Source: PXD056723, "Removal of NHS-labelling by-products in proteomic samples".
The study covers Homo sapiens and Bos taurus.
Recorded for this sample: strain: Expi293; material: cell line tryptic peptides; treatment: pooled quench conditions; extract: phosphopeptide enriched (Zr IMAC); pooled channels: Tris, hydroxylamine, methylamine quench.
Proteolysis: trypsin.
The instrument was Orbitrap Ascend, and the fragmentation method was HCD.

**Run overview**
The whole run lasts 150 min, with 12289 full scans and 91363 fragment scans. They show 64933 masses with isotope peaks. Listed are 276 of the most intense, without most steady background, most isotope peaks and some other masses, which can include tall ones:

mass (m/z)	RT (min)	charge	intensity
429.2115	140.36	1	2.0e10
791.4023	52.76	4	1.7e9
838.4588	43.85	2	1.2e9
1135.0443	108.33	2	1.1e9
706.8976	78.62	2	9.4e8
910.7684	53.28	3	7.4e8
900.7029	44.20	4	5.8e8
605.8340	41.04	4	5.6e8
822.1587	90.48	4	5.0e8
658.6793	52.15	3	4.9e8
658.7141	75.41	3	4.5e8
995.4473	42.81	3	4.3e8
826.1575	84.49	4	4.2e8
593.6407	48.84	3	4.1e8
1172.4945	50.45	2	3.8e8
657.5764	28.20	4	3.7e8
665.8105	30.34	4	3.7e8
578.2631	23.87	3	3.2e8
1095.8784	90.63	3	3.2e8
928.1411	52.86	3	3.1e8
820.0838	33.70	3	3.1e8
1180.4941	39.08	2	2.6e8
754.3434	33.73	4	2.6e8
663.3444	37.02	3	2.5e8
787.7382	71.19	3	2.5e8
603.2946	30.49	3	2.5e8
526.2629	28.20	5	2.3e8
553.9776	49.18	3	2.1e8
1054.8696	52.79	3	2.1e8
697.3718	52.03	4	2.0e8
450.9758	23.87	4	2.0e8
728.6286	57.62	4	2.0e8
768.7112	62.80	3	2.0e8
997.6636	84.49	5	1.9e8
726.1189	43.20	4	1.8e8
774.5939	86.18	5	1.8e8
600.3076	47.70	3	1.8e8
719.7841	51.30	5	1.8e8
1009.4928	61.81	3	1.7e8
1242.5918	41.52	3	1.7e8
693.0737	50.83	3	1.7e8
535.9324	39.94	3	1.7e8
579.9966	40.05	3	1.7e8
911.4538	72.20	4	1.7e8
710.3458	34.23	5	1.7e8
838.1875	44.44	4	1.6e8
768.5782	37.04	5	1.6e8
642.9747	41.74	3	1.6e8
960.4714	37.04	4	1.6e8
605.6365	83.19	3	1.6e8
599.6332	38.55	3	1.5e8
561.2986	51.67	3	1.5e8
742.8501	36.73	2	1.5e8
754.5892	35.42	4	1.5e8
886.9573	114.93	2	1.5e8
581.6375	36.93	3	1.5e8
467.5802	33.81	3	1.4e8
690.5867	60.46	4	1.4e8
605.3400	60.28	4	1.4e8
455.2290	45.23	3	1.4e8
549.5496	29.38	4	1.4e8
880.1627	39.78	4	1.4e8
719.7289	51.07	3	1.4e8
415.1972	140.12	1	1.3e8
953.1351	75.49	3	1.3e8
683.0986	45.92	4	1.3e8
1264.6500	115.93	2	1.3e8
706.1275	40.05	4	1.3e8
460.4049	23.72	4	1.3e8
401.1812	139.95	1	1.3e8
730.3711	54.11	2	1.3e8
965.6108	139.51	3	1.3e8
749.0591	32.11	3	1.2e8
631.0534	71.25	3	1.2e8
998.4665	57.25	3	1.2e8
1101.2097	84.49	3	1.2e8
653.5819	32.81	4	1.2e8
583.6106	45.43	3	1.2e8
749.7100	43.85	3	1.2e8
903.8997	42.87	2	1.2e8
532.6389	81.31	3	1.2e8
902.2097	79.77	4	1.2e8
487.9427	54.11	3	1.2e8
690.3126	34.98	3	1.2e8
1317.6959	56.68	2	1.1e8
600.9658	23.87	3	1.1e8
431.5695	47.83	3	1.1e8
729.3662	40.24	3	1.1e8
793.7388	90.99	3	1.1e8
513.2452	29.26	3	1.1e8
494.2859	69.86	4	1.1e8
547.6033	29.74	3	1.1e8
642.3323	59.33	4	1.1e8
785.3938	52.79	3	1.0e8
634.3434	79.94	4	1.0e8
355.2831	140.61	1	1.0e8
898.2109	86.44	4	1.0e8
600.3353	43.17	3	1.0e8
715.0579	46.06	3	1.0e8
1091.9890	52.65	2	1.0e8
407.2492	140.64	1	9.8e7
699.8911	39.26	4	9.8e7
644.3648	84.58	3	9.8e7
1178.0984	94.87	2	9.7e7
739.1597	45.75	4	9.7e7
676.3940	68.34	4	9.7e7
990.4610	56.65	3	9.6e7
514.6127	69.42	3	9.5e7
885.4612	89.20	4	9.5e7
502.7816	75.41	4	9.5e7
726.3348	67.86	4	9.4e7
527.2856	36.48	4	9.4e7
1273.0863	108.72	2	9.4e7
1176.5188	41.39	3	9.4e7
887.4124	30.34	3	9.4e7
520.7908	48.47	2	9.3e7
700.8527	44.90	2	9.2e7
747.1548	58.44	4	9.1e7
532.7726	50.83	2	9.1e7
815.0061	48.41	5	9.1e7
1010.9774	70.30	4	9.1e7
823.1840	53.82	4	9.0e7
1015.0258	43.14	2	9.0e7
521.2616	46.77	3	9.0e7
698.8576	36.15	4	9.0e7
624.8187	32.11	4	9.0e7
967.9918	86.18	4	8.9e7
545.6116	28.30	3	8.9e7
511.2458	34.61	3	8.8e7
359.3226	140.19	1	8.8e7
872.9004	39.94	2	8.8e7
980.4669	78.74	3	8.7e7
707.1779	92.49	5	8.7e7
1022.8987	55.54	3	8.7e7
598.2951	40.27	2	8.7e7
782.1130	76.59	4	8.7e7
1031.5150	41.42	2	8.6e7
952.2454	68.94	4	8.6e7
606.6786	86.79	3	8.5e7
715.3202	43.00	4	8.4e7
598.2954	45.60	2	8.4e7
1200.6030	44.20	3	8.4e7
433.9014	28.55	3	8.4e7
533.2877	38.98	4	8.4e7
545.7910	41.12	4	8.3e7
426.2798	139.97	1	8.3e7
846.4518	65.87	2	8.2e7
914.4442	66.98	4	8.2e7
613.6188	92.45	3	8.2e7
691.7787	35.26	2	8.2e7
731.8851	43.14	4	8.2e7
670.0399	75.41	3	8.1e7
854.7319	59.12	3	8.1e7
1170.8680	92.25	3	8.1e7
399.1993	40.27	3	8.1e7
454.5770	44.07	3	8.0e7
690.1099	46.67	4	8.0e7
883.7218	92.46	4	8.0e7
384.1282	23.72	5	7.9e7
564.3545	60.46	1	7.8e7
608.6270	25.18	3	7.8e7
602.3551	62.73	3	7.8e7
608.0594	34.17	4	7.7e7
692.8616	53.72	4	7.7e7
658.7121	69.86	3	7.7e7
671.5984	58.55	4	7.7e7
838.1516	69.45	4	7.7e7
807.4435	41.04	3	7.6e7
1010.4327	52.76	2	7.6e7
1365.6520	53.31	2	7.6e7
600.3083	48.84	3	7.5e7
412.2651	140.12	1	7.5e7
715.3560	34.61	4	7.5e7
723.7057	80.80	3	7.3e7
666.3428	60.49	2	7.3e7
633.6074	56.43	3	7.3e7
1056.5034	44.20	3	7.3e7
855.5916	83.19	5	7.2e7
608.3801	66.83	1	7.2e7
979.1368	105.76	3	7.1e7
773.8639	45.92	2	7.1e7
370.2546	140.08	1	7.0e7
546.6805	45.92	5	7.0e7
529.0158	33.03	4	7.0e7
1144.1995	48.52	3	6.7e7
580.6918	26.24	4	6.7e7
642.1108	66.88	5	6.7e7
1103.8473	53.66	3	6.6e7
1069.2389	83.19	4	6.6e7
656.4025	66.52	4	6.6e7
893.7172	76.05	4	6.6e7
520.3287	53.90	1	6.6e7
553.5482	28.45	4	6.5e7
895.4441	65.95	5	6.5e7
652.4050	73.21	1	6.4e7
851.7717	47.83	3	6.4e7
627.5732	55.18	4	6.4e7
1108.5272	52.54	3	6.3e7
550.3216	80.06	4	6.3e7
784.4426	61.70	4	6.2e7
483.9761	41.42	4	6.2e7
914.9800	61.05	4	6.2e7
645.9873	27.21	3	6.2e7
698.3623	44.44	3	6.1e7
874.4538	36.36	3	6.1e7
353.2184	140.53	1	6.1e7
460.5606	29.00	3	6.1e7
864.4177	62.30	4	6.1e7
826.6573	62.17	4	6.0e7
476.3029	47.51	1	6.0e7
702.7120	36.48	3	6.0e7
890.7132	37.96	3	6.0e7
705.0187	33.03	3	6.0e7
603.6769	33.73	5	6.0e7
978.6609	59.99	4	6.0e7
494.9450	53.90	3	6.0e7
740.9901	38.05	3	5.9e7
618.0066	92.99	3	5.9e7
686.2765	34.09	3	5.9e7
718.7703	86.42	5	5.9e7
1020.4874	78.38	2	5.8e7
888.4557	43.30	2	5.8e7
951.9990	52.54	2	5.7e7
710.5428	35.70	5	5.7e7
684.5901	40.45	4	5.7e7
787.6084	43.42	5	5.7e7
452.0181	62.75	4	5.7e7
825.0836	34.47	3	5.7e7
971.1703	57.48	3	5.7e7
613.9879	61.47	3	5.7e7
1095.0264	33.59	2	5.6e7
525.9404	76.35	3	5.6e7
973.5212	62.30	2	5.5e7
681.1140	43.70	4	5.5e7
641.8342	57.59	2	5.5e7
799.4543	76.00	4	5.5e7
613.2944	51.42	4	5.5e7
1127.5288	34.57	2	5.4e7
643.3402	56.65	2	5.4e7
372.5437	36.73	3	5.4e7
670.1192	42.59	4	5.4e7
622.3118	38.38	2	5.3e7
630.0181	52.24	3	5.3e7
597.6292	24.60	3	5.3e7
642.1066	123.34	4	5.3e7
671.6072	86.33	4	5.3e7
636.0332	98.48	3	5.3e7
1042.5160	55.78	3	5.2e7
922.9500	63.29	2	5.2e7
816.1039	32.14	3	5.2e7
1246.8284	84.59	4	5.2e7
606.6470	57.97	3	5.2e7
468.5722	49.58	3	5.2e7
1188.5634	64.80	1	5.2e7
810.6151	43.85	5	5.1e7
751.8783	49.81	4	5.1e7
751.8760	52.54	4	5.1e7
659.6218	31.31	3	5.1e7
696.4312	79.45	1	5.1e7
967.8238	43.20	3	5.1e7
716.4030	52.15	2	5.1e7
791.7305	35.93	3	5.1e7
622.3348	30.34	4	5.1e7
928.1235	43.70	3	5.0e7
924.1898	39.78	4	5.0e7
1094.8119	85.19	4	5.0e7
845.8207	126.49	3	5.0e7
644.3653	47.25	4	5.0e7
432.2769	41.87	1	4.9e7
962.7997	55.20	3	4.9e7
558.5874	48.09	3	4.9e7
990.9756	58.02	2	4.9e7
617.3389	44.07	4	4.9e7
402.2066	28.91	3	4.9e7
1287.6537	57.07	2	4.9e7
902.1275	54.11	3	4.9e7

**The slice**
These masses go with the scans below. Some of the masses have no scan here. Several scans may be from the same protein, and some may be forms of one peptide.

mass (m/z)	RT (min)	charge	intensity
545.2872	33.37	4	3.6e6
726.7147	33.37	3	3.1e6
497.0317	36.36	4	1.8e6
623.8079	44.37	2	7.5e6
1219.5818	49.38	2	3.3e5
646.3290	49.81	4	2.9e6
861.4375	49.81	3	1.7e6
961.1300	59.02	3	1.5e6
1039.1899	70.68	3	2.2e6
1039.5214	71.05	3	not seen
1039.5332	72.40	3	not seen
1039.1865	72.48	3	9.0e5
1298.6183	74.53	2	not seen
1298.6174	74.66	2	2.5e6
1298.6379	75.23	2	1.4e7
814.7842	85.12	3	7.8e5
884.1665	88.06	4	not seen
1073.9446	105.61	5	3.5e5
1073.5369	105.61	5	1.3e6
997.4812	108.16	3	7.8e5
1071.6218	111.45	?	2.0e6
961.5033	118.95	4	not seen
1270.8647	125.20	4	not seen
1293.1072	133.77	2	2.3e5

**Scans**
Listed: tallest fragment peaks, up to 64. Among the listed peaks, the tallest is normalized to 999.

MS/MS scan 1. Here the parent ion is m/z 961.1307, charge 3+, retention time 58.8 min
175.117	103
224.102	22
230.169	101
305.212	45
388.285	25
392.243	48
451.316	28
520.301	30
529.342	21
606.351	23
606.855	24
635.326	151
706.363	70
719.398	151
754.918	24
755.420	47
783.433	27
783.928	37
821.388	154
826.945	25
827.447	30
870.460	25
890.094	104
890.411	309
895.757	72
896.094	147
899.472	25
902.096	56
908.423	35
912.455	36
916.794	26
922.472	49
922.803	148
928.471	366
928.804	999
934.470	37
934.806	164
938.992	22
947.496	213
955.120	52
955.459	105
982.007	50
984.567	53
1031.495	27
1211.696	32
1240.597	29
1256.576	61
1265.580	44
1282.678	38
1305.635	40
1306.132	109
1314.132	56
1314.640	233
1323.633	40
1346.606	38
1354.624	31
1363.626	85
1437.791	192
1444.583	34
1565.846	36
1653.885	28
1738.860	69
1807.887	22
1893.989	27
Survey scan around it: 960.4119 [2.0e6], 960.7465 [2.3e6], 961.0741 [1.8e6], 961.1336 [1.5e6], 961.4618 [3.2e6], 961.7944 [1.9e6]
Possible sequences:
* [+304.2071]-SQDADS[+79.9663]PGSSGAPENLTFK[+304.2071]ER	0.99
Labelled peaks: 175.12 is y1, 305.21 is tag ion, 392.24 is b1, 520.30 is b2, 606.35 is y7^2, 606.86 is y7^2 M+1, 635.33 is b3, 706.36 is b4, 719.40 is y9^2, 754.92 is y10^2, 783.43 is y11^2, 783.93 is y11^2 M+1, 821.39 is b5, 826.95 is y12^2, 827.45 is y12^2 M+1, 870.46 is y13^2, 890.41 is b6-H3PO4, 928.47 is p-H3PO4^3, 928.80 is p-H3PO4^3 M+1, 947.50 is y15^2, 955.12 is p-H2O^3, 955.46 is p-NH3^3, 982.01 is y16-H3PO4^2, 984.57 is y5, 1211.70 is y7, 1346.61 is b12-H3PO4, 1437.79 is y9, 1444.58 is b12, 1565.85 is y11, 1893.99 is y15

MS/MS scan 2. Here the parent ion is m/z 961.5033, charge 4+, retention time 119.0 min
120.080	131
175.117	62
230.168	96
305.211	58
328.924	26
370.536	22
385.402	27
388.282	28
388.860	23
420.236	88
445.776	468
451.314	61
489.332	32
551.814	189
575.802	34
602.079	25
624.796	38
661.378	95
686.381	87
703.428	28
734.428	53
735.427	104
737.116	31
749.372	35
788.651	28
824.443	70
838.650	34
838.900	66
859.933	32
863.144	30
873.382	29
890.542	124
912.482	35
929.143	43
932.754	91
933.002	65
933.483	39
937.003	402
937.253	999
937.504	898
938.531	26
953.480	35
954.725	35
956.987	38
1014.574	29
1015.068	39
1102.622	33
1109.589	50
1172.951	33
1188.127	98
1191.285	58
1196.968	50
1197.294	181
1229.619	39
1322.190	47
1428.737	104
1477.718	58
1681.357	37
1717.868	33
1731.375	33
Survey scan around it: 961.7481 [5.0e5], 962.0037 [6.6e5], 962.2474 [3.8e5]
Possible sequences:
* [+304.2071]-DLQYITVSK[+304.2071]EELSSGDSLS[+79.9663]PDPWK[+304.2071]R	0.65
* [+304.2071]-DLQYITVSK[+304.2071]EELSSGDS[+79.9663]LSPDPWK[+304.2071]R	0.20
Positional isomers that this scan does not fully resolve.
Labelled peaks under the best match: 175.12 is y1, 305.21 is tag ion, 420.24 is b1, 445.78 is y4^2, 551.81 is y6^2, 661.38 is b3, 686.38 is y9-H3PO4^2, 824.44 is b4, 890.54 is y4, 937.00 is p-H3PO4^4, 937.25 is p-H3PO4^4 M+1, 937.50 is p-H3PO4^4 M+2, 956.99 is p-H2O^4, 1014.57 is b12^2, 1015.07 is b12^2 M+1, 1102.62 is y6, 1322.19 is b19-H3PO4^2, 1717.87 is y13-H3PO4

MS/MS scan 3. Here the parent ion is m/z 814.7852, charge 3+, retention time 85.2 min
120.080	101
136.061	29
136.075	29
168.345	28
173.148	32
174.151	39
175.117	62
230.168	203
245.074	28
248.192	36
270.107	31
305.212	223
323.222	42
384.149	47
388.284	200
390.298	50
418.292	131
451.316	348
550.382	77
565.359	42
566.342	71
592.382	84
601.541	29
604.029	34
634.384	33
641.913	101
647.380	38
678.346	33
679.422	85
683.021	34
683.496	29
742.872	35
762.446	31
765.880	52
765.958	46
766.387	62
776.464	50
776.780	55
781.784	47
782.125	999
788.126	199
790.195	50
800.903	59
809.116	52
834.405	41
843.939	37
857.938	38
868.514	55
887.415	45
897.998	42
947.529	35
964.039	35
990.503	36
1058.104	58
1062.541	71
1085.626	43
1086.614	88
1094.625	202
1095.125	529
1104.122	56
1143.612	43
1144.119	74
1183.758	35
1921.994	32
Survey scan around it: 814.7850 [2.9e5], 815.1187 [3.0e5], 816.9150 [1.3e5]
Possible sequences:
* [+304.2071]-LFS[+79.9663]QGQDVSNK[+304.2071]VK[+304.2071]	0.99
Labelled peaks: 120.08 is imm. F, 305.21 is tag ion, 390.30 is a1, 418.29 is b1, 451.32 is y1, 550.38 is y2, 565.36 is b2, 592.38 is y5^2, 634.38 is b3-H3PO4, 641.91 is y6^2, 762.45 is b4-H3PO4, 782.13 is p-H3PO4^3, 809.12 is p-NH3^3, 898.00 is b11-H3PO4^2, 947.53 is b6-H3PO4, 964.04 is y12-H3PO4^2, 1062.54 is b7-H3PO4, 1183.76 is y5

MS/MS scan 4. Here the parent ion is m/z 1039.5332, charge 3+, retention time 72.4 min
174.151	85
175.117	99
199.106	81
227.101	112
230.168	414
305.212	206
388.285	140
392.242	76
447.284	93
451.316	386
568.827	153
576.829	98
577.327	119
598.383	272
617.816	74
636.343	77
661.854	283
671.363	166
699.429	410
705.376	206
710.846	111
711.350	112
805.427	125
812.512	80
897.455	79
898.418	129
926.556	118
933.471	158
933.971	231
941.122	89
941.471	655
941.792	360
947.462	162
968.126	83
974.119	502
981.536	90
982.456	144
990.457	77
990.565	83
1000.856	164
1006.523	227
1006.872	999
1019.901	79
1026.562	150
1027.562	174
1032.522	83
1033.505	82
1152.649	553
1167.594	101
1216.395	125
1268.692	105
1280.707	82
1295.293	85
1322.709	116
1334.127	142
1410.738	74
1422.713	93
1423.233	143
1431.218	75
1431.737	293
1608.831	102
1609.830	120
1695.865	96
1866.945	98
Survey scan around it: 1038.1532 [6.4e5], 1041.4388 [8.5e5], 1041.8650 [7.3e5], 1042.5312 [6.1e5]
Possible sequences:
* [+304.2071]-SK[+304.2071]S[+79.9663]QDADSPGSSGAPENLTFK[+304.2071] via the M+1 peak	0.80
* [+304.2071]-S[+79.9663]K[+304.2071]SQDADSPGSSGAPENLTFK[+304.2071] via the M+1 peak	0.10
Positional isomers that this scan does not fully resolve.
Labelled peaks under the best match: 199.11 is int(PE-CO), 227.10 is int(PE), 305.21 is tag ion, 392.24 is b1, 447.28 is b3-H3PO4^2, 451.32 is y1, 568.83 is b5-H3PO4^2, 576.83 is y7^2, 577.33 is y7^2 M+1, 598.38 is y2, 617.82 is b5^2, 661.85 is b7-H3PO4^2, 699.43 is y3, 705.38 is b8-H3PO4^2, 710.85 is b7^2, 711.35 is b7^2 M+1, 812.51 is y4, 926.56 is y5, 933.47 is b14-H3PO4^2, 933.97 is b14-H3PO4^2 M+1, 941.47 is y16^2, 982.46 is b14^2, 1006.52 is p-H3PO4^3, 1033.51 is p-NH3^3, 1152.65 is y7, 1280.71 is y9, 1322.71 is b7-H3PO4, 1608.83 is y13, 1609.83 is y13 M+1, 1695.87 is y14

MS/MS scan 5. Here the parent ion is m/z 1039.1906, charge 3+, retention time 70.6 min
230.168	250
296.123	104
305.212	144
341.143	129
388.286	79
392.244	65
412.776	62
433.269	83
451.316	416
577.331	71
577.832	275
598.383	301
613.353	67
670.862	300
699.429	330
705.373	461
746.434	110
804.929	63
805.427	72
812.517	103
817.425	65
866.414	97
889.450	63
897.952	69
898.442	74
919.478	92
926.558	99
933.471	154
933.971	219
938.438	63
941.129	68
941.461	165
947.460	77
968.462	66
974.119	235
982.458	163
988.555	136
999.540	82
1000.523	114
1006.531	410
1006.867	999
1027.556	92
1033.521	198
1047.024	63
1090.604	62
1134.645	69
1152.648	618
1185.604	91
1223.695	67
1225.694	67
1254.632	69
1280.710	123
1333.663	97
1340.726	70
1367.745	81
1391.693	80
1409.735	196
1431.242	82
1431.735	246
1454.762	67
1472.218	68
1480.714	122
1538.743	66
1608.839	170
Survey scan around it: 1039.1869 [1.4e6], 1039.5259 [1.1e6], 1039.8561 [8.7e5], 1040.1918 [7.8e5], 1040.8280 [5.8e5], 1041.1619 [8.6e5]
Possible sequences:
* [+304.2071]-SK[+304.2071]SQDADS[+79.9663]PGSSGAPENLTFK[+304.2071]	0.99
Labelled peaks: 305.21 is tag ion, 341.14 is int(PEN), 392.24 is b1, 412.78 is b2^2, 451.32 is y1, 577.83 is b5^2, 598.38 is y2, 613.35 is b6^2, 670.86 is b7^2, 699.43 is y3, 705.37 is b8-H3PO4^2, 804.93 is y13^2, 805.43 is y13^2 M+1, 812.52 is y4, 866.41 is b11-NH3^2, 897.95 is b13-H3PO4^2, 926.56 is y5, 933.47 is b14-H3PO4^2, 933.97 is b14-H3PO4^2 M+1, 938.44 is b13-NH3^2, 982.46 is b14^2, 1006.53 is p-H3PO4^3, 1006.87 is p-H3PO4^3 M+1, 1033.52 is p-NH3^3, 1134.65 is y7-H2O, 1152.65 is y7, 1223.70 is y8, 1225.69 is b6, 1280.71 is y9, 1340.73 is b7, 1367.75 is y10, 1409.74 is b8-H3PO4, 1454.76 is y11, 1608.84 is y13

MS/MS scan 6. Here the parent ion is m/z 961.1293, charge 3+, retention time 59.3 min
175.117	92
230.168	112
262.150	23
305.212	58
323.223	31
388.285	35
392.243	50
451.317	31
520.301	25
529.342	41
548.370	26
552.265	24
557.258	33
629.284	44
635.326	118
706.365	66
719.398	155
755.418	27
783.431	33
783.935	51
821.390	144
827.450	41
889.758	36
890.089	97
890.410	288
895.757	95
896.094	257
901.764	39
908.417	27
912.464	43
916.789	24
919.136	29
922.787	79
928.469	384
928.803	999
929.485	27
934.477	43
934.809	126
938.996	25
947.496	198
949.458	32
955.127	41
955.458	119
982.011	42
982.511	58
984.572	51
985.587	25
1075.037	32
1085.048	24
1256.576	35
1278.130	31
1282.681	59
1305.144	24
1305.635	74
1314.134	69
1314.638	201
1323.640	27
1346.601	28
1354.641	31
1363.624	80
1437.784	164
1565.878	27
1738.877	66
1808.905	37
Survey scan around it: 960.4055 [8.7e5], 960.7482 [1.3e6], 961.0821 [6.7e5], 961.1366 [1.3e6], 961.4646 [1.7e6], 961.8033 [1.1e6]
The same precursor as scan 1 and at about the same time. Shared peaks include scan 1's b4, b5, y1, y5, y9, y9^2, y11^2 and y15^2.
Possible sequences:
* [+304.2071]-SQDADS[+79.9663]PGSSGAPENLTFK[+304.2071]ER	0.90
* [+304.2071]-SQDADSPGSS[+79.9663]GAPENLTFK[+304.2071]ER	0.05
Positional isomers that this scan does not fully resolve.
Labelled peaks under the best match: 175.12 is y1, 305.21 is tag ion, 392.24 is b1, 520.30 is b2, 635.33 is b3, 706.37 is b4, 719.40 is y9^2, 783.43 is y11^2, 783.94 is y11^2 M+1, 821.39 is b5, 890.41 is b6-H3PO4, 928.47 is p-H3PO4^3, 928.80 is p-H3PO4^3 M+1, 947.50 is y15^2, 955.13 is p-H2O^3, 955.46 is p-NH3^3, 982.01 is y16-H3PO4^2, 982.51 is y16-H3PO4^2 M+1, 984.57 is y5, 1075.04 is y18-H3PO4^2, 1305.14 is b20-H3PO4^2, 1305.64 is b20-H3PO4^2 M+1, 1346.60 is b12-H3PO4, 1437.78 is y9

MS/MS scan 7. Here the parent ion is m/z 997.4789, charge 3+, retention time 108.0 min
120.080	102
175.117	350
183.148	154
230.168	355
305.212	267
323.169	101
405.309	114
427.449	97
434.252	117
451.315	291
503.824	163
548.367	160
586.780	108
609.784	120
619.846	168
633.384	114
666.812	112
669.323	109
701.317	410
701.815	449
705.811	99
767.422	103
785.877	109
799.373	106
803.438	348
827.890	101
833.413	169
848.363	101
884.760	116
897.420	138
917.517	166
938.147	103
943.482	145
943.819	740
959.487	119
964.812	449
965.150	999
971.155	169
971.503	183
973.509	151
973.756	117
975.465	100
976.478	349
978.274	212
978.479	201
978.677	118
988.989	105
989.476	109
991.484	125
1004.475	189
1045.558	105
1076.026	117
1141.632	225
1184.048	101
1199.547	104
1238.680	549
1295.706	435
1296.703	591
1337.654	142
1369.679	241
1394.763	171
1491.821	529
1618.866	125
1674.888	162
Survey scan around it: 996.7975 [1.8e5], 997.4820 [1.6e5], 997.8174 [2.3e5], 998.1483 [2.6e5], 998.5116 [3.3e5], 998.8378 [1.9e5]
Possible sequences:
* [+304.2071]-ESQM[+15.9949]TPSHGGS[+79.9663]PVGPPQLPIMSSLR	0.99
Labelled peaks: 175.12 is y1, 305.21 is tag ion, 323.17 is int(PPQ), 434.25 is b1, 609.78 is b8^2, 619.85 is y11^2, 666.81 is b10^2, 701.32 is b11-H3PO4^2, 701.82 is b11-H3PO4^2 M+1, 799.37 is b13-H3PO4^2, 803.44 is y7, 827.89 is b14-H3PO4^2, 848.36 is b13^2, 897.42 is b5, 964.81 is p-H3PO4^3, 965.15 is p-H3PO4^3 M+1, 976.48 is b6-H2O, 991.48 is p-H2O^3, 1141.63 is y10, 1199.55 is b20^2, 1238.68 is y11, 1295.71 is y12, 1296.70 is y12 M+1, 1394.76 is y13, 1491.82 is y14, 1674.89 is y17-H3PO4

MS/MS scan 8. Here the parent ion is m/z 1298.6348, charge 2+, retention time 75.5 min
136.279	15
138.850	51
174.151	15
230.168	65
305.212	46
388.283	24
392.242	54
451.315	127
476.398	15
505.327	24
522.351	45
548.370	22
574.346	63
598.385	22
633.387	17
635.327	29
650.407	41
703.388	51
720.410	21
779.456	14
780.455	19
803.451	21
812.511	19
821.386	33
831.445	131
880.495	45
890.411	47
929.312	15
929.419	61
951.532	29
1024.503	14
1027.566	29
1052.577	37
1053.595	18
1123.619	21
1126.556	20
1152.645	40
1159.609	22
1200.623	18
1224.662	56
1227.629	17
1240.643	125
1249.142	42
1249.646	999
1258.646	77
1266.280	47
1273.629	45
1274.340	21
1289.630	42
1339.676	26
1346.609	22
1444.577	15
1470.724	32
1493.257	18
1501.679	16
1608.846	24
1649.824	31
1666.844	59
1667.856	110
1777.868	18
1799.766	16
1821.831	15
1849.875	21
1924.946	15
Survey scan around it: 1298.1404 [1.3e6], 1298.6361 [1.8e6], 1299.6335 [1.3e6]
Possible sequences:
* [+304.2071]-SLS[+79.9663]EQPVMDTATATEQAK[+304.2071] via the M+1 peak	0.90
Labelled peaks: 305.21 is tag ion, 392.24 is b1, 451.32 is y1, 505.33 is b2, 522.35 is y2, 574.35 is b3-H3PO4, 633.39 is y3-NH3, 650.41 is y3, 703.39 is b4-H3PO4, 779.46 is y4, 780.46 is y4 M+1, 831.45 is b5-H3PO4, 880.50 is y5, 929.42 is b5, 951.53 is y6, 1027.57 is b7-H3PO4, 1052.58 is y7, 1123.62 is y8, 1224.66 is y9, 1249.14 is p-H3PO4^2, 1249.65 is p-H3PO4^2 M+1, 1273.63 is b9-H3PO4, 1289.63 is p-NH3^2, 1339.68 is y10, 1470.72 is y11, 1649.82 is y13-NH3, 1666.84 is y13, 1667.86 is y13 M+1, 1777.87 is y14-NH3

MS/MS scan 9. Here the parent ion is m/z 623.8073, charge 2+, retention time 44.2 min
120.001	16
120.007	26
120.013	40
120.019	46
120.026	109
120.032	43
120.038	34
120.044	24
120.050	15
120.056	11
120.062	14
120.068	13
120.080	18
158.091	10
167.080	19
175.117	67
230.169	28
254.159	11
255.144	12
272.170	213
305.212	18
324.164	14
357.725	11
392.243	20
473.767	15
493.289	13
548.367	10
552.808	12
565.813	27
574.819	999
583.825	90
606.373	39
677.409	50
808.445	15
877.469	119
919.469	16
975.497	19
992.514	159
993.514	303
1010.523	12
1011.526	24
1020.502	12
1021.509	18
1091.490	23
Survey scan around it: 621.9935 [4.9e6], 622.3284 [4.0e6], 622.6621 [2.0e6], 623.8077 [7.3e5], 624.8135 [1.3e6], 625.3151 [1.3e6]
Possible sequences:
* [+304.2071]-STLAMS[+79.9663]PR	0.99
Labelled peaks: 158.09 is y1-NH3, 175.12 is y1, 254.16 is y2-H2O, 255.14 is y2-NH3, 272.17 is y2, 305.21 is tag ion, 392.24 is b1, 493.29 is b2, 574.82 is p-H3PO4^2, 606.37 is b3, 677.41 is b4, 808.45 is b5, 877.47 is b6-H3PO4

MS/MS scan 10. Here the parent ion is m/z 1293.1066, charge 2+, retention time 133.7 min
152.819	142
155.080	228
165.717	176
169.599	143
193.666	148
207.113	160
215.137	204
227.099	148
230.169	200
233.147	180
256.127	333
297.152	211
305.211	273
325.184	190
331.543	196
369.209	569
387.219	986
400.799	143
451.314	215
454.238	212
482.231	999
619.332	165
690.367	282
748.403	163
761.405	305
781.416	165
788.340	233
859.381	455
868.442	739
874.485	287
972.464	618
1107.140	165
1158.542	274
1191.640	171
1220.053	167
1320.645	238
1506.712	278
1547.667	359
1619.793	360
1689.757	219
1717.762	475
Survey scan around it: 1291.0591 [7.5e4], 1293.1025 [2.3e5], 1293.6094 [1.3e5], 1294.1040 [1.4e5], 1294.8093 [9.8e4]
Possible sequences:
* [+304.2071]-SSS[+79.9663]AAALWMEEGLPAQNAPGTL	0.45
* [+304.2071]-SS[+79.9663]SAAALWMEEGLPAQNAPGTL	0.35
* [+304.2071]-S[+79.9663]SSAAALWMEEGLPAQNAPGTL	0.15
Positional isomers that this scan does not fully resolve.
Labelled peaks under the best match: 155.08 is int(PG), 215.14 is y2-H2O, 233.15 is y2, 256.13 is int(PGT), 297.15 is int(PAQ), 305.21 is tag ion, 369.21 is y4-H2O, 387.22 is y4, 482.23 is int(PAQNA), 619.33 is b4-H3PO4, 690.37 is b5-H3PO4, 761.41 is b6-H3PO4, 788.34 is b5, 859.38 is b6, 868.44 is y9, 874.49 is b7-H3PO4, 972.46 is b7, 1158.54 is b8, 1320.65 is b10-H3PO4, 1506.71 is b12-H3PO4, 1547.67 is b11, 1619.79 is b13-H3PO4, 1689.76 is a13, 1717.76 is b13

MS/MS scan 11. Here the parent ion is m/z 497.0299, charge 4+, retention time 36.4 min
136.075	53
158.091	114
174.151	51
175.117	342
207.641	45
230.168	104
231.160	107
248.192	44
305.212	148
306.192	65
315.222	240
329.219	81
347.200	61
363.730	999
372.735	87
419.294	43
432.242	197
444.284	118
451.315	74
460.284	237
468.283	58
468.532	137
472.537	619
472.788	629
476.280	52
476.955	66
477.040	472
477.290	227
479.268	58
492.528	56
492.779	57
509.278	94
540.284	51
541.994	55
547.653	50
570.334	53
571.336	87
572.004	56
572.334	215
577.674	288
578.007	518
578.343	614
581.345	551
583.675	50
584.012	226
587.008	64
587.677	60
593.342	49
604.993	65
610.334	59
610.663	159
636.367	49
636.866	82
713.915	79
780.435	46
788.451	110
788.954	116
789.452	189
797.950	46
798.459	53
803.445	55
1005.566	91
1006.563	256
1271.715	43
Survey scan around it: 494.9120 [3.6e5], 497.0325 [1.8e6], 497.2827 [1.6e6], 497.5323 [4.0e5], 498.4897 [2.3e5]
Possible sequences:
* [+304.2071]-RPVS[+79.9663]PGK[+304.2071]DITAR	0.99
Labelled peaks: 158.09 is y1-NH3, 175.12 is y1, 231.16 is b1^2, 305.21 is tag ion, 329.22 is b3^2, 347.20 is y3, 363.73 is b4-H3PO4^2, 460.28 is y4, 472.54 is p-H3PO4^4, 472.79 is p-H3PO4^4 M+1, 492.53 is p-H2O^4, 492.78 is p-NH3^4, 509.28 is b8^3, 572.33 is y8-H2O^2, 581.35 is y8^2, 713.92 is y11-H3PO4^2

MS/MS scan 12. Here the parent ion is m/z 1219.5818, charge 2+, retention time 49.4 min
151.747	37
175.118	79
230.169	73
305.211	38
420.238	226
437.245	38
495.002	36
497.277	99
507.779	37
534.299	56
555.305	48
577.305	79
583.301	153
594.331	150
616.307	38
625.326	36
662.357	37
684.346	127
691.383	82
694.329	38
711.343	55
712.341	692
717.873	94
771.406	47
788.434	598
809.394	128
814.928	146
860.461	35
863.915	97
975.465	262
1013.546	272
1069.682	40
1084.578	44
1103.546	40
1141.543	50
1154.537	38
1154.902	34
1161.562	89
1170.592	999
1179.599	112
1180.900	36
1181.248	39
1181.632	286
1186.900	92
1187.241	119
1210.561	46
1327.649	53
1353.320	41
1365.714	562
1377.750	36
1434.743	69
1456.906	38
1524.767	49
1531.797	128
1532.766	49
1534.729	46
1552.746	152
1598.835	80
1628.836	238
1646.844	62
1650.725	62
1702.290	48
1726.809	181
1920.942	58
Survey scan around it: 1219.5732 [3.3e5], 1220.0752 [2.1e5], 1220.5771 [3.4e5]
Possible sequences:
* [+304.2071]-DYEPPS[+79.9663]PSPAPGAPPPPPQR	0.99
Labelled peaks: 175.12 is y1, 305.21 is tag ion, 420.24 is b1, 497.28 is y4, 555.31 is a2, 577.31 is y5-NH3, 583.30 is b2, 594.33 is y5, 684.35 is a3, 691.38 is y6, 694.33 is b3-H2O, 712.34 is b3, 717.87 is y15-H3PO4^2, 771.41 is y7-NH3, 788.43 is y7, 809.39 is b4, 814.93 is y17-H3PO4^2, 863.92 is y17^2, 975.47 is b6-H3PO4, 1013.55 is y10, 1084.58 is y11, 1170.59 is p-H3PO4^2, 1181.63 is y12, 1327.65 is b10-H3PO4, 1365.71 is y14, 1434.74 is y15-H3PO4, 1531.80 is y16-H3PO4, 1552.75 is b13-H3PO4, 1628.84 is y17-H3PO4, 1650.73 is b13, 1726.81 is y17, 1920.94 is y19-H3PO4

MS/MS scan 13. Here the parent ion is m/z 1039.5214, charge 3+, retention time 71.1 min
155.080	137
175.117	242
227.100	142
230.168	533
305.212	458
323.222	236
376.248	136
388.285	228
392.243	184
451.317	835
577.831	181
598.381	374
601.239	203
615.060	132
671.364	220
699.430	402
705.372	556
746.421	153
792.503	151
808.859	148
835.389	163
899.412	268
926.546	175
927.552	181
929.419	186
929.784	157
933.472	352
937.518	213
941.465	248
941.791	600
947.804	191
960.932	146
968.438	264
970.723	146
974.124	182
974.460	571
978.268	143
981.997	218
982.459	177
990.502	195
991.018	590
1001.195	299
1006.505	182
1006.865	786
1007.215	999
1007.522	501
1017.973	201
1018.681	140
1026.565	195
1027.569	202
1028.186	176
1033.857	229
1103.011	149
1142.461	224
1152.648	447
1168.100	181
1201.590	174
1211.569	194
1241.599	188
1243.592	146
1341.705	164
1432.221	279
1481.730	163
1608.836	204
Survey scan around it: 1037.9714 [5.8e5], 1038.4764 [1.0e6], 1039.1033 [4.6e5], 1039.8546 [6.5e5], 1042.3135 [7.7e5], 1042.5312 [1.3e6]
Possible sequences:
* [+304.2071]-SK[+304.2071]SQDADS[+79.9663]PGSSGAPENLTFK[+304.2071] via the M+1 peak	0.98
Labelled peaks: 305.21 is tag ion, 392.24 is b1, 451.32 is y1, 577.83 is b5^2, 598.38 is y2, 699.43 is y3, 705.37 is b8-H3PO4^2, 926.55 is y5, 927.55 is y5 M+1, 933.47 is b14-H3PO4^2, 982.00 is b15-H3PO4^2, 982.46 is b14^2, 1152.65 is y7, 1608.84 is y13

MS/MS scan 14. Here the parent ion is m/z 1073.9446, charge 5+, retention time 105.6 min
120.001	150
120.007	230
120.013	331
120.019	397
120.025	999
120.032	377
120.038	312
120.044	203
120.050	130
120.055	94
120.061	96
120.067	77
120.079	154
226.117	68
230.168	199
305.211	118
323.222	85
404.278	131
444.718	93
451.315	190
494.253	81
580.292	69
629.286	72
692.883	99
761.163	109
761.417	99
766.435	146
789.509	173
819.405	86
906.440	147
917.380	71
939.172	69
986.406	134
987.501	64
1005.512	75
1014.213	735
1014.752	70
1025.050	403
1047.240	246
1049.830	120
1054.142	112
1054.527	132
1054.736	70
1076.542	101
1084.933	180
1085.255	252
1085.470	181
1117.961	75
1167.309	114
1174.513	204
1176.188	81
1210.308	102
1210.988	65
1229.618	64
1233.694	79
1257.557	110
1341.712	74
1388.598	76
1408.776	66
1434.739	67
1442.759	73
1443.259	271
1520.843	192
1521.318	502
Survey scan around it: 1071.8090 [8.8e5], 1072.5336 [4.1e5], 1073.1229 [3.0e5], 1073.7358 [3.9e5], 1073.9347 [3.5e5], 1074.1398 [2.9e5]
Possible sequences:
* [+304.2071]-VSGS[+79.9663]SDSVATMNSEEFVLVPQYADDNSTK[+304.2071]HEEK[+304.2071]PQLK[+304.2071] via the M+2 peak	0.35
* [+304.2071]-VSGSS[+79.9663]DSVATMNSEEFVLVPQYADDNSTK[+304.2071]HEEK[+304.2071]PQLK[+304.2071] via the M+2 peak	0.25
* [+304.2071]-VS[+79.9663]GSSDSVATMNSEEFVLVPQYADDNSTK[+304.2071]HEEK[+304.2071]PQLK[+304.2071] via the M+2 peak	0.25
Positional isomers that this scan does not fully resolve.
Labelled peaks under the best match: 120.08 is imm. F, 305.21 is tag ion, 404.28 is b1, 451.32 is y1, 789.51 is y4, 819.41 is b6-H3PO4, 906.44 is b7-H3PO4, 917.38 is b6, 939.17 is y16^3, 986.41 is b7-H2O, 1005.51 is b8-H3PO4, 1014.21 is y18^3, 1047.24 is y19^3, 1076.54 is b9-H3PO4, 1084.93 is y20^3, 1085.47 is b8-H2O, 1117.96 is y21^3, 1174.51 is b9, 1176.19 is y12^2, 1233.69 is y13^2, 1257.56 is b10-H2O, 1388.60 is b11-H2O, 1520.84 is y18^2

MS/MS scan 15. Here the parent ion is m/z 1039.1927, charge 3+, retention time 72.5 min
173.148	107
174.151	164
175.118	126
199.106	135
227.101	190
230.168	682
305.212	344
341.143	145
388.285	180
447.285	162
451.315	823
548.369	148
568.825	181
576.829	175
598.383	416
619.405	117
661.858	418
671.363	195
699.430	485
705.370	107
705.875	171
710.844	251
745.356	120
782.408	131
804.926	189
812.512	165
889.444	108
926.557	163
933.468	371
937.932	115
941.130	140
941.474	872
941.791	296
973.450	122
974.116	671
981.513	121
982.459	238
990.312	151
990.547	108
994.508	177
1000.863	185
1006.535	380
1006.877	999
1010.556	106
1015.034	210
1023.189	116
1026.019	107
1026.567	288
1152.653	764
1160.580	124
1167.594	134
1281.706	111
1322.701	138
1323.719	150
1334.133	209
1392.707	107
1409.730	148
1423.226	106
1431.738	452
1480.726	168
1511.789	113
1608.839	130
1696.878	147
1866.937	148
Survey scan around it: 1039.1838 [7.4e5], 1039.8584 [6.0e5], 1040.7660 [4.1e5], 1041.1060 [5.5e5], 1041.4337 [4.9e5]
Same precursor as scan 5, but 2 min later. A modification may sit on another residue here, which would move the fragments between the two sites. Shared peaks include that scan's y1, y2, y3, y4, y5, y7, y13 and y13^2.
Possible sequences:
* [+304.2071]-SK[+304.2071]S[+79.9663]QDADSPGSSGAPENLTFK[+304.2071]	0.90
* [+304.2071]-S[+79.9663]K[+304.2071]SQDADSPGSSGAPENLTFK[+304.2071]	0.10
Positional isomers that this scan does not fully resolve.
Labelled peaks under the best match: 199.11 is int(PE-CO), 227.10 is int(PE), 305.21 is tag ion, 341.14 is int(PEN), 447.29 is b3-H3PO4^2, 451.32 is y1, 568.83 is b5-H3PO4^2, 576.83 is y7^2, 598.38 is y2, 661.86 is b7-H3PO4^2, 699.43 is y3, 705.37 is b8-H3PO4^2, 705.88 is b8-H3PO4^2 M+1, 710.84 is b7^2, 745.36 is b8-H2O^2, 782.41 is b10-H3PO4^2, 804.93 is y13^2, 812.51 is y4, 926.56 is y5, 933.47 is b14-H3PO4^2, 937.93 is b13-H2O^2, 941.47 is y16^2, 973.45 is b14-H2O^2, 982.46 is b14^2, 1006.54 is p-H3PO4^3, 1006.88 is p-H3PO4^3 M+1, 1152.65 is y7, 1322.70 is b7-H3PO4, 1409.73 is b8-H3PO4, 1511.79 is y12, 1608.84 is y13

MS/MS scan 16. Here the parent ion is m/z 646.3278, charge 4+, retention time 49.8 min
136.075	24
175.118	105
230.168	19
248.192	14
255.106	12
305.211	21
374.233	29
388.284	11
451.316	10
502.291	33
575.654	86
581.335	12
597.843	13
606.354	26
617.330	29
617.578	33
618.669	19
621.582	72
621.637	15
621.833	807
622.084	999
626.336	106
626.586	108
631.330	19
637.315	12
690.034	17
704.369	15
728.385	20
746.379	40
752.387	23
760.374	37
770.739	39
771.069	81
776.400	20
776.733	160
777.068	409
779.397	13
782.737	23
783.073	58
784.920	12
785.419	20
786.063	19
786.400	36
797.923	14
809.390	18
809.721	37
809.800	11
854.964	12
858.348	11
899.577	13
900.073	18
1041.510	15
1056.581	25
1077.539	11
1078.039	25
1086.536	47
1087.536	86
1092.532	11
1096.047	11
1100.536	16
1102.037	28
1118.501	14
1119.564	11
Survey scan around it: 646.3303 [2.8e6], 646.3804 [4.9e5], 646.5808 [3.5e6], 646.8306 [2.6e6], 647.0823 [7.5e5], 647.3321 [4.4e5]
Possible sequences:
* [+304.2071]-S[+79.9663]QEELREDK[+304.2071]AYQLER	0.99
Labelled peaks: 136.08 is imm. Y, 175.12 is y1, 305.21 is tag ion, 502.29 is b2-H3PO4, 575.65 is y11^3, 597.84 is y7-NH3^2, 606.35 is y7^2, 618.67 is y12^3, 621.83 is p-H3PO4^4, 622.08 is p-H3PO4^4 M+1, 631.33 is b3-H3PO4, 637.32 is b8-H3PO4^2, 704.37 is y14^3, 728.39 is y9^2, 760.37 is b4-H3PO4, 779.40 is y6, 797.92 is y10-NH3^2, 858.35 is b4

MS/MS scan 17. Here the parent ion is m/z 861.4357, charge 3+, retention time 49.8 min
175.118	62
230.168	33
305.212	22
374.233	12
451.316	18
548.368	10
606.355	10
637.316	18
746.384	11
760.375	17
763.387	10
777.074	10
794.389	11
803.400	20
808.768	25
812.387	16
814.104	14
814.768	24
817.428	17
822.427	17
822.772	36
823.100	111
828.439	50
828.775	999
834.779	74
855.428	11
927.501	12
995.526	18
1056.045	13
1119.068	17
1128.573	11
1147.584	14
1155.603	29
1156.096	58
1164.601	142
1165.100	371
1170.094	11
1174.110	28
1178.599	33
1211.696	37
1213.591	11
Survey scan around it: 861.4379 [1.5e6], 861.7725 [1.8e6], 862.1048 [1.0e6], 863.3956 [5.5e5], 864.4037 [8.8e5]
Possible sequences:
* [+304.2071]-S[+79.9663]QEELREDK[+304.2071]AYQLER	0.90
Labelled peaks: 175.12 is y1, 305.21 is tag ion, 606.36 is y7^2, 637.32 is b8-H3PO4^2, 760.38 is b4-H3PO4, 828.78 is p-H3PO4^3, 855.43 is p-H2O^3, 927.50 is y12^2, 1056.05 is y14^2, 1155.60 is b14-H3PO4^2, 1156.10 is b14-H3PO4^2 M+1, 1211.70 is y7

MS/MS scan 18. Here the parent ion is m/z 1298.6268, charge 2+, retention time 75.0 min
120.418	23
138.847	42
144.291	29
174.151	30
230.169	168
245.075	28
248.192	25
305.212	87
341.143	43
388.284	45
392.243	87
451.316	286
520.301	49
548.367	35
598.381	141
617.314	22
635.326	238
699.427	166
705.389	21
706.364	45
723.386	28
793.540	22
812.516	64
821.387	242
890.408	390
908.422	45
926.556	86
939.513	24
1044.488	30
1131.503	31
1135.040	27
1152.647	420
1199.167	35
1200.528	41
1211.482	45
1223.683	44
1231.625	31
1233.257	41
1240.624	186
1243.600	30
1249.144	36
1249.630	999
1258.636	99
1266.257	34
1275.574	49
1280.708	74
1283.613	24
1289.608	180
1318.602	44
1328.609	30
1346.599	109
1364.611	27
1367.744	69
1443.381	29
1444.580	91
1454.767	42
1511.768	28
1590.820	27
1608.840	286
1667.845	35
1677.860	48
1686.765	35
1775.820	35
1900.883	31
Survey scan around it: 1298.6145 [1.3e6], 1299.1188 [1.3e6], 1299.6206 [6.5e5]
Against scan 6, the neutral mass is about 285.13 Da lighter. Shared peaks include that scan's b1, b2, b3, b4 and b5. Shifted by that mass: that scan's y9 to 1152.65 (y7 here).
Possible sequences:
* [+304.2071]-SQDADS[+79.9663]PGSSGAPENLTFK[+304.2071]	0.90
Labelled peaks: 305.21 is tag ion, 341.14 is int(PEN), 392.24 is b1, 451.32 is y1, 520.30 is b2, 598.38 is y2, 617.31 is b3-H2O, 635.33 is b3, 699.43 is y3, 706.36 is b4, 812.52 is y4, 821.39 is b5, 890.41 is b6-H3PO4, 926.56 is y5, 1044.49 is b8-H3PO4, 1131.50 is b9-H3PO4, 1152.65 is y7, 1211.48 is b9-H2O, 1223.68 is y8, 1249.63 is p-H3PO4^2, 1275.57 is b11-H3PO4, 1280.71 is y9, 1289.61 is p-H2O^2, 1346.60 is b12-H3PO4, 1367.74 is y10, 1444.58 is b12, 1454.77 is y11, 1590.82 is y13-H2O, 1608.84 is y13, 1677.86 is y14-H3PO4, 1775.82 is y14, 1900.88 is b17-H3PO4

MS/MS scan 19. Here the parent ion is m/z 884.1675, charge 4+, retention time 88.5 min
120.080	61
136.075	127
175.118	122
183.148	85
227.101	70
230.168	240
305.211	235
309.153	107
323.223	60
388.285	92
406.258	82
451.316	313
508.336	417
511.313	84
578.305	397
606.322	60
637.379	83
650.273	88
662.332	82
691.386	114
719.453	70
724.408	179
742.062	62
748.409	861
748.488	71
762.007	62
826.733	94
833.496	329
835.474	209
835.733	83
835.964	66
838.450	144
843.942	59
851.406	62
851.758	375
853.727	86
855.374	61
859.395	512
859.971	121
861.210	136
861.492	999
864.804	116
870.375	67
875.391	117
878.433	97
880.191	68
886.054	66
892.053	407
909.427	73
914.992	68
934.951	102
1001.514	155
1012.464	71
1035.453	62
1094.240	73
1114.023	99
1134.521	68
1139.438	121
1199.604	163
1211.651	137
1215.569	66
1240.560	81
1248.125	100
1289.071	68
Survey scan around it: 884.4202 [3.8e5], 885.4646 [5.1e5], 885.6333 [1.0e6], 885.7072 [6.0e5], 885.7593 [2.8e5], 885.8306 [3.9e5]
Possible sequences: no peptide assigned

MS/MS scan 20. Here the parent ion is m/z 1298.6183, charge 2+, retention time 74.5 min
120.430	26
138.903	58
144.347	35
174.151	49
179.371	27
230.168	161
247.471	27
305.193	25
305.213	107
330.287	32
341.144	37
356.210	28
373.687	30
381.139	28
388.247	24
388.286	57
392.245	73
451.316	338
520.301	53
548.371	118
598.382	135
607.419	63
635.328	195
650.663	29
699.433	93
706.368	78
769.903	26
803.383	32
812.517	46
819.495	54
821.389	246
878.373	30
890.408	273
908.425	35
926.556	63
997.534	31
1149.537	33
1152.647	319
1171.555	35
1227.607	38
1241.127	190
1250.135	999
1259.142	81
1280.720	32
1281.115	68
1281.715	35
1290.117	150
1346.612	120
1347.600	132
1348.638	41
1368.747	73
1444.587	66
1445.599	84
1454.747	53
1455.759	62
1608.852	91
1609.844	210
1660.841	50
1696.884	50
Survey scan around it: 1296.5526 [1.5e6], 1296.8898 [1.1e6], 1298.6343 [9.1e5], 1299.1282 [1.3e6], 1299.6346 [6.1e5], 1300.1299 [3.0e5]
The same precursor as scan 18 and at about the same time. The peaks in common include that scan's y2, y3, y4, y5, y7, y9, y11 and y13.
Possible sequences:
* [+304.2071]-SQDADS[+79.9663]PGSSGAPENLTFK[+304.2071]	0.50
* [+304.2071]-SQDADSPGSS[+79.9663]GAPENLTFK[+304.2071]	0.40
* [+304.2071]-SQDADSPGS[+79.9663]SGAPENLTFK[+304.2071]	0.05
Positional isomers that this scan does not fully resolve.
Labelled peaks under the best match: 305.21 is tag ion, 341.14 is int(PEN), 392.25 is b1, 451.32 is y1, 520.30 is b2, 598.38 is y2, 635.33 is b3, 699.43 is y3, 706.37 is b4, 803.38 is b5-H2O, 812.52 is y4, 821.39 is b5, 890.41 is b6-H3PO4, 926.56 is y5, 1152.65 is y7, 1280.72 is y9, 1281.72 is y9 M+1, 1290.12 is p-NH3^2, 1346.61 is b12-H3PO4, 1444.59 is b12, 1445.60 is b12 M+1, 1454.75 is y11, 1455.76 is y11 M+1, 1608.85 is y13

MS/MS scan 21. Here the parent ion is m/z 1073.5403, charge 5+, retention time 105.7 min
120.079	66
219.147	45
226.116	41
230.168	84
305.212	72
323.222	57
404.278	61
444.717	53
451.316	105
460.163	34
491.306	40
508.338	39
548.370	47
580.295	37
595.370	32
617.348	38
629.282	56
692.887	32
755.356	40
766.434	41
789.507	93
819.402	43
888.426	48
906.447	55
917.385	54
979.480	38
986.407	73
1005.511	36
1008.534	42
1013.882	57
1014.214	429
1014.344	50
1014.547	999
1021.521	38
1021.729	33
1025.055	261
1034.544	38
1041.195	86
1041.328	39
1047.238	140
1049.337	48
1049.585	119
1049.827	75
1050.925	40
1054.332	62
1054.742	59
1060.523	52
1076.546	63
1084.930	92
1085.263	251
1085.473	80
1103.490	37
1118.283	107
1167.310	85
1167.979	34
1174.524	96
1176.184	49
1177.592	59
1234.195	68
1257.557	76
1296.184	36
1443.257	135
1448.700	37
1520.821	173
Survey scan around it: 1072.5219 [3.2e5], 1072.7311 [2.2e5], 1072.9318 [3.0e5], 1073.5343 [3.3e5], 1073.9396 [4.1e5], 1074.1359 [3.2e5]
Possible sequences:
* [+304.2071]-VSGS[+79.9663]SDSVATMNSEEFVLVPQYADDNSTK[+304.2071]HEEK[+304.2071]PQLK[+304.2071]	0.55
* [+304.2071]-VSGSS[+79.9663]DSVATMNSEEFVLVPQYADDNSTK[+304.2071]HEEK[+304.2071]PQLK[+304.2071]	0.25
* [+304.2071]-VS[+79.9663]GSSDSVATMNSEEFVLVPQYADDNSTK[+304.2071]HEEK[+304.2071]PQLK[+304.2071]	0.05
Positional isomers that this scan does not fully resolve.
Labelled peaks under the best match: 120.08 is imm. F, 305.21 is tag ion, 404.28 is b1, 451.32 is y1, 460.16 is int(NSEE), 491.31 is b2, 617.35 is b4-H3PO4, 789.51 is y4, 819.40 is b6-H3PO4, 906.45 is b7-H3PO4, 917.39 is b6, 986.41 is b7-H2O, 1005.51 is b8-H3PO4, 1014.21 is y18^3, 1014.55 is y18^3 M+1, 1047.24 is y19^3, 1076.55 is b9-H3PO4, 1084.93 is y20^3, 1085.26 is y20^3 M+1, 1085.47 is b8-H2O, 1103.49 is b8, 1174.52 is b9, 1176.18 is y12^2, 1177.59 is b10-H3PO4, 1257.56 is b10-H2O, 1520.82 is y18^2

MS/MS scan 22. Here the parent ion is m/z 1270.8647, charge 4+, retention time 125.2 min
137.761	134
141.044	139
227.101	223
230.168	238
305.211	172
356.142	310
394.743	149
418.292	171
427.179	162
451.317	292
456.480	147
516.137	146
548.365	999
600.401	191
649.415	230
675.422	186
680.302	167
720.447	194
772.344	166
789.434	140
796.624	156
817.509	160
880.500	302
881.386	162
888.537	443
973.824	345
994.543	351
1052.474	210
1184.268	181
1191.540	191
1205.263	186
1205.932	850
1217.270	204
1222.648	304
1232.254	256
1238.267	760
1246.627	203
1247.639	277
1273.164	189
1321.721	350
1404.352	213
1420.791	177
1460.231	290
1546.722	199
Possible sequences:
* [+304.2071]-ISIFDNLDVVSEDEEAPEEAPENGSNK[+304.2071]ENTET[+79.9663]PAATPK[+304.2071] via the M+1 peak	0.25
* [+304.2071]-ISIFDNLDVVS[+79.9663]EDEEAPEEAPENGSNK[+304.2071]ENTETPAATPK[+304.2071] via the M+1 peak	0.25
* [+304.2071]-ISIFDNLDVVS[+79.9663]EDEEAPEEAPEN[+0.9840]GSNK[+304.2071]ENTETPAATPK[+304.2071]	0.15
* [+304.2071]-ISIFDNLDVVSEDEEAPEEAPENGS[+79.9663]NK[+304.2071]ENTETPAATPK[+304.2071] via the M+1 peak	0.10
Labelled peaks under the best match: 305.21 is tag ion, 356.14 is int(PEE), 418.29 is b1, 427.18 is int(EEAP), 451.32 is y1, 548.37 is y2, 600.40 is b3-H2O, 649.42 is y3, 720.45 is y4, 880.50 is b5, 888.54 is y6, 994.54 is b6, 1191.54 is y27^3, 1222.65 is b8, 1321.72 is b9, 1420.79 is b10

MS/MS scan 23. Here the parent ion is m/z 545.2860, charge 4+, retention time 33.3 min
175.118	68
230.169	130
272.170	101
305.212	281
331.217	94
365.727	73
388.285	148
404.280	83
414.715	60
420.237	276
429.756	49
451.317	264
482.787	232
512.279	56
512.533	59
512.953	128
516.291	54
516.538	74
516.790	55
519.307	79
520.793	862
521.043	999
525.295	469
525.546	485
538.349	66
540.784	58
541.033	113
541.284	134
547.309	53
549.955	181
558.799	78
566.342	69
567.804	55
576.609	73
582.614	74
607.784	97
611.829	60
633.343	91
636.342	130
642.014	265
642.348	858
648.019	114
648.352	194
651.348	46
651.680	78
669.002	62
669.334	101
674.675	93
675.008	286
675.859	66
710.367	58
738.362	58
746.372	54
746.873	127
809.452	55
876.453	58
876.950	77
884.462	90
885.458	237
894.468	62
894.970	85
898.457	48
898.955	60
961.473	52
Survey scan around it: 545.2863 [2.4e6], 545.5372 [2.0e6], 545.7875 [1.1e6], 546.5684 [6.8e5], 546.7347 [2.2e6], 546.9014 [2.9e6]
Possible sequences:
* [+304.2071]-VTRS[+79.9663]QEELREDK[+304.2071]	0.95
Labelled peaks: 305.21 is tag ion, 331.22 is b3^2, 365.73 is b4-H3PO4^2, 404.28 is b1, 414.72 is b4^2, 429.76 is b5-H3PO4^2, 451.32 is y1, 482.79 is y5^2, 520.79 is p-H3PO4^4, 521.04 is p-H3PO4^4 M+1, 540.78 is p-H2O^4, 541.03 is p-NH3^4, 541.28 is p-NH3^4 M+1, 547.31 is y6^2, 558.80 is b7-H3PO4^2, 566.34 is y2, 576.61 is b11^3, 607.78 is b7^2, 611.83 is y7^2, 675.86 is y8^2, 710.37 is y9-H3PO4^2

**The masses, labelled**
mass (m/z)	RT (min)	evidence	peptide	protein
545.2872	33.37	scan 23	[+304.2071]-VTRS[+79.9663]QEELREDK[+304.2071]	AFDN
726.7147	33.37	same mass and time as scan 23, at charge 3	[+304.2071]-VTRS[+79.9663]QEELREDK[+304.2071]	AFDN
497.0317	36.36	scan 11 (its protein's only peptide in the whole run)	[+304.2071]-RPVS[+79.9663]PGK[+304.2071]DITAR	HIVEP2 (rests on one peptide)
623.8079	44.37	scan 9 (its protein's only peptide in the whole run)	[+304.2071]-STLAMS[+79.9663]PR	PPP1R1A (rests on one peptide)
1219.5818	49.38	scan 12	[+304.2071]-DYEPPS[+79.9663]PSPAPGAPPPPPQR	AFDN
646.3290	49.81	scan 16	[+304.2071]-S[+79.9663]QEELREDK[+304.2071]AYQLER	AFDN
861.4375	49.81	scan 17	[+304.2071]-S[+79.9663]QEELREDK[+304.2071]AYQLER	AFDN
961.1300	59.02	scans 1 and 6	[+304.2071]-SQDADS[+79.9663]PGSSGAPENLTFK[+304.2071]ER	AFDN
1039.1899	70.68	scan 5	[+304.2071]-SK[+304.2071]SQDADS[+79.9663]PGSSGAPENLTFK[+304.2071]	AFDN
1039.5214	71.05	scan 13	[+304.2071]-SK[+304.2071]SQDADS[+79.9663]PGSSGAPENLTFK[+304.2071] via the M+1 peak	AFDN
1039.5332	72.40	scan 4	[+304.2071]-SK[+304.2071]S[+79.9663]QDADSPGSSGAPENLTFK[+304.2071] via the M+1 peak (site uncertain)	AFDN
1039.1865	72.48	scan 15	[+304.2071]-SK[+304.2071]S[+79.9663]QDADSPGSSGAPENLTFK[+304.2071] (site uncertain)	AFDN
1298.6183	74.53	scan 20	[+304.2071]-SQDADS[+79.9663]PGSSGAPENLTFK[+304.2071] (site uncertain)	AFDN
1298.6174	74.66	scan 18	[+304.2071]-SQDADS[+79.9663]PGSSGAPENLTFK[+304.2071]	AFDN
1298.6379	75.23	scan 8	[+304.2071]-SLS[+79.9663]EQPVMDTATATEQAK[+304.2071] via the M+1 peak	NELFE
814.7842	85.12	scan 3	[+304.2071]-LFS[+79.9663]QGQDVSNK[+304.2071]VK[+304.2071]	AFDN
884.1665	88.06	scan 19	not assigned	-
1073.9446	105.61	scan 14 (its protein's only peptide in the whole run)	[+304.2071]-VSGS[+79.9663]SDSVATMNSEEFVLVPQYADDNSTK[+304.2071]HEEK[+304.2071]PQLK[+304.2071] via the M+2 peak (only a guess)	RABGAP1L, if the peptide is right (rests on one peptide)
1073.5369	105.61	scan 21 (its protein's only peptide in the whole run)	[+304.2071]-VSGS[+79.9663]SDSVATMNSEEFVLVPQYADDNSTK[+304.2071]HEEK[+304.2071]PQLK[+304.2071] (site uncertain)	RABGAP1L (rests on one peptide)
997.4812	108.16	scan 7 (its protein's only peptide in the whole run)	[+304.2071]-ESQM[+15.9949]TPSHGGS[+79.9663]PVGPPQLPIMSSLR	BRPF1 (rests on one peptide)
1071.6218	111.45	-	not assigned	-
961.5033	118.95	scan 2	[+304.2071]-DLQYITVSK[+304.2071]EELSSGDSLS[+79.9663]PDPWK[+304.2071]R (site uncertain)	AFDN
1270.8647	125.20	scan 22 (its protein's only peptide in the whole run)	[+304.2071]-ISIFDNLDVVSEDEEAPEEAPENGSNK[+304.2071]ENTET[+79.9663]PAATPK[+304.2071] via the M+1 peak (only a guess)	BRPF1, if the peptide is right (rests on one peptide)
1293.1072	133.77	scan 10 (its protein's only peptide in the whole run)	[+304.2071]-SSS[+79.9663]AAALWMEEGLPAQNAPGTL (site uncertain)	ENTPD4 (rests on one peptide)

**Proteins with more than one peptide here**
- Scans 1, 2, 3, 4, 5, 6, 12, 13, 15, 16, 17, 18, 20 and 23: 8 peptides of Afadin (AFDN, P55196). These scans cover residues 1272-1289, 1494-1518, 1691-1710, 1772-1794 and 1797-1809 of its 1824 residues.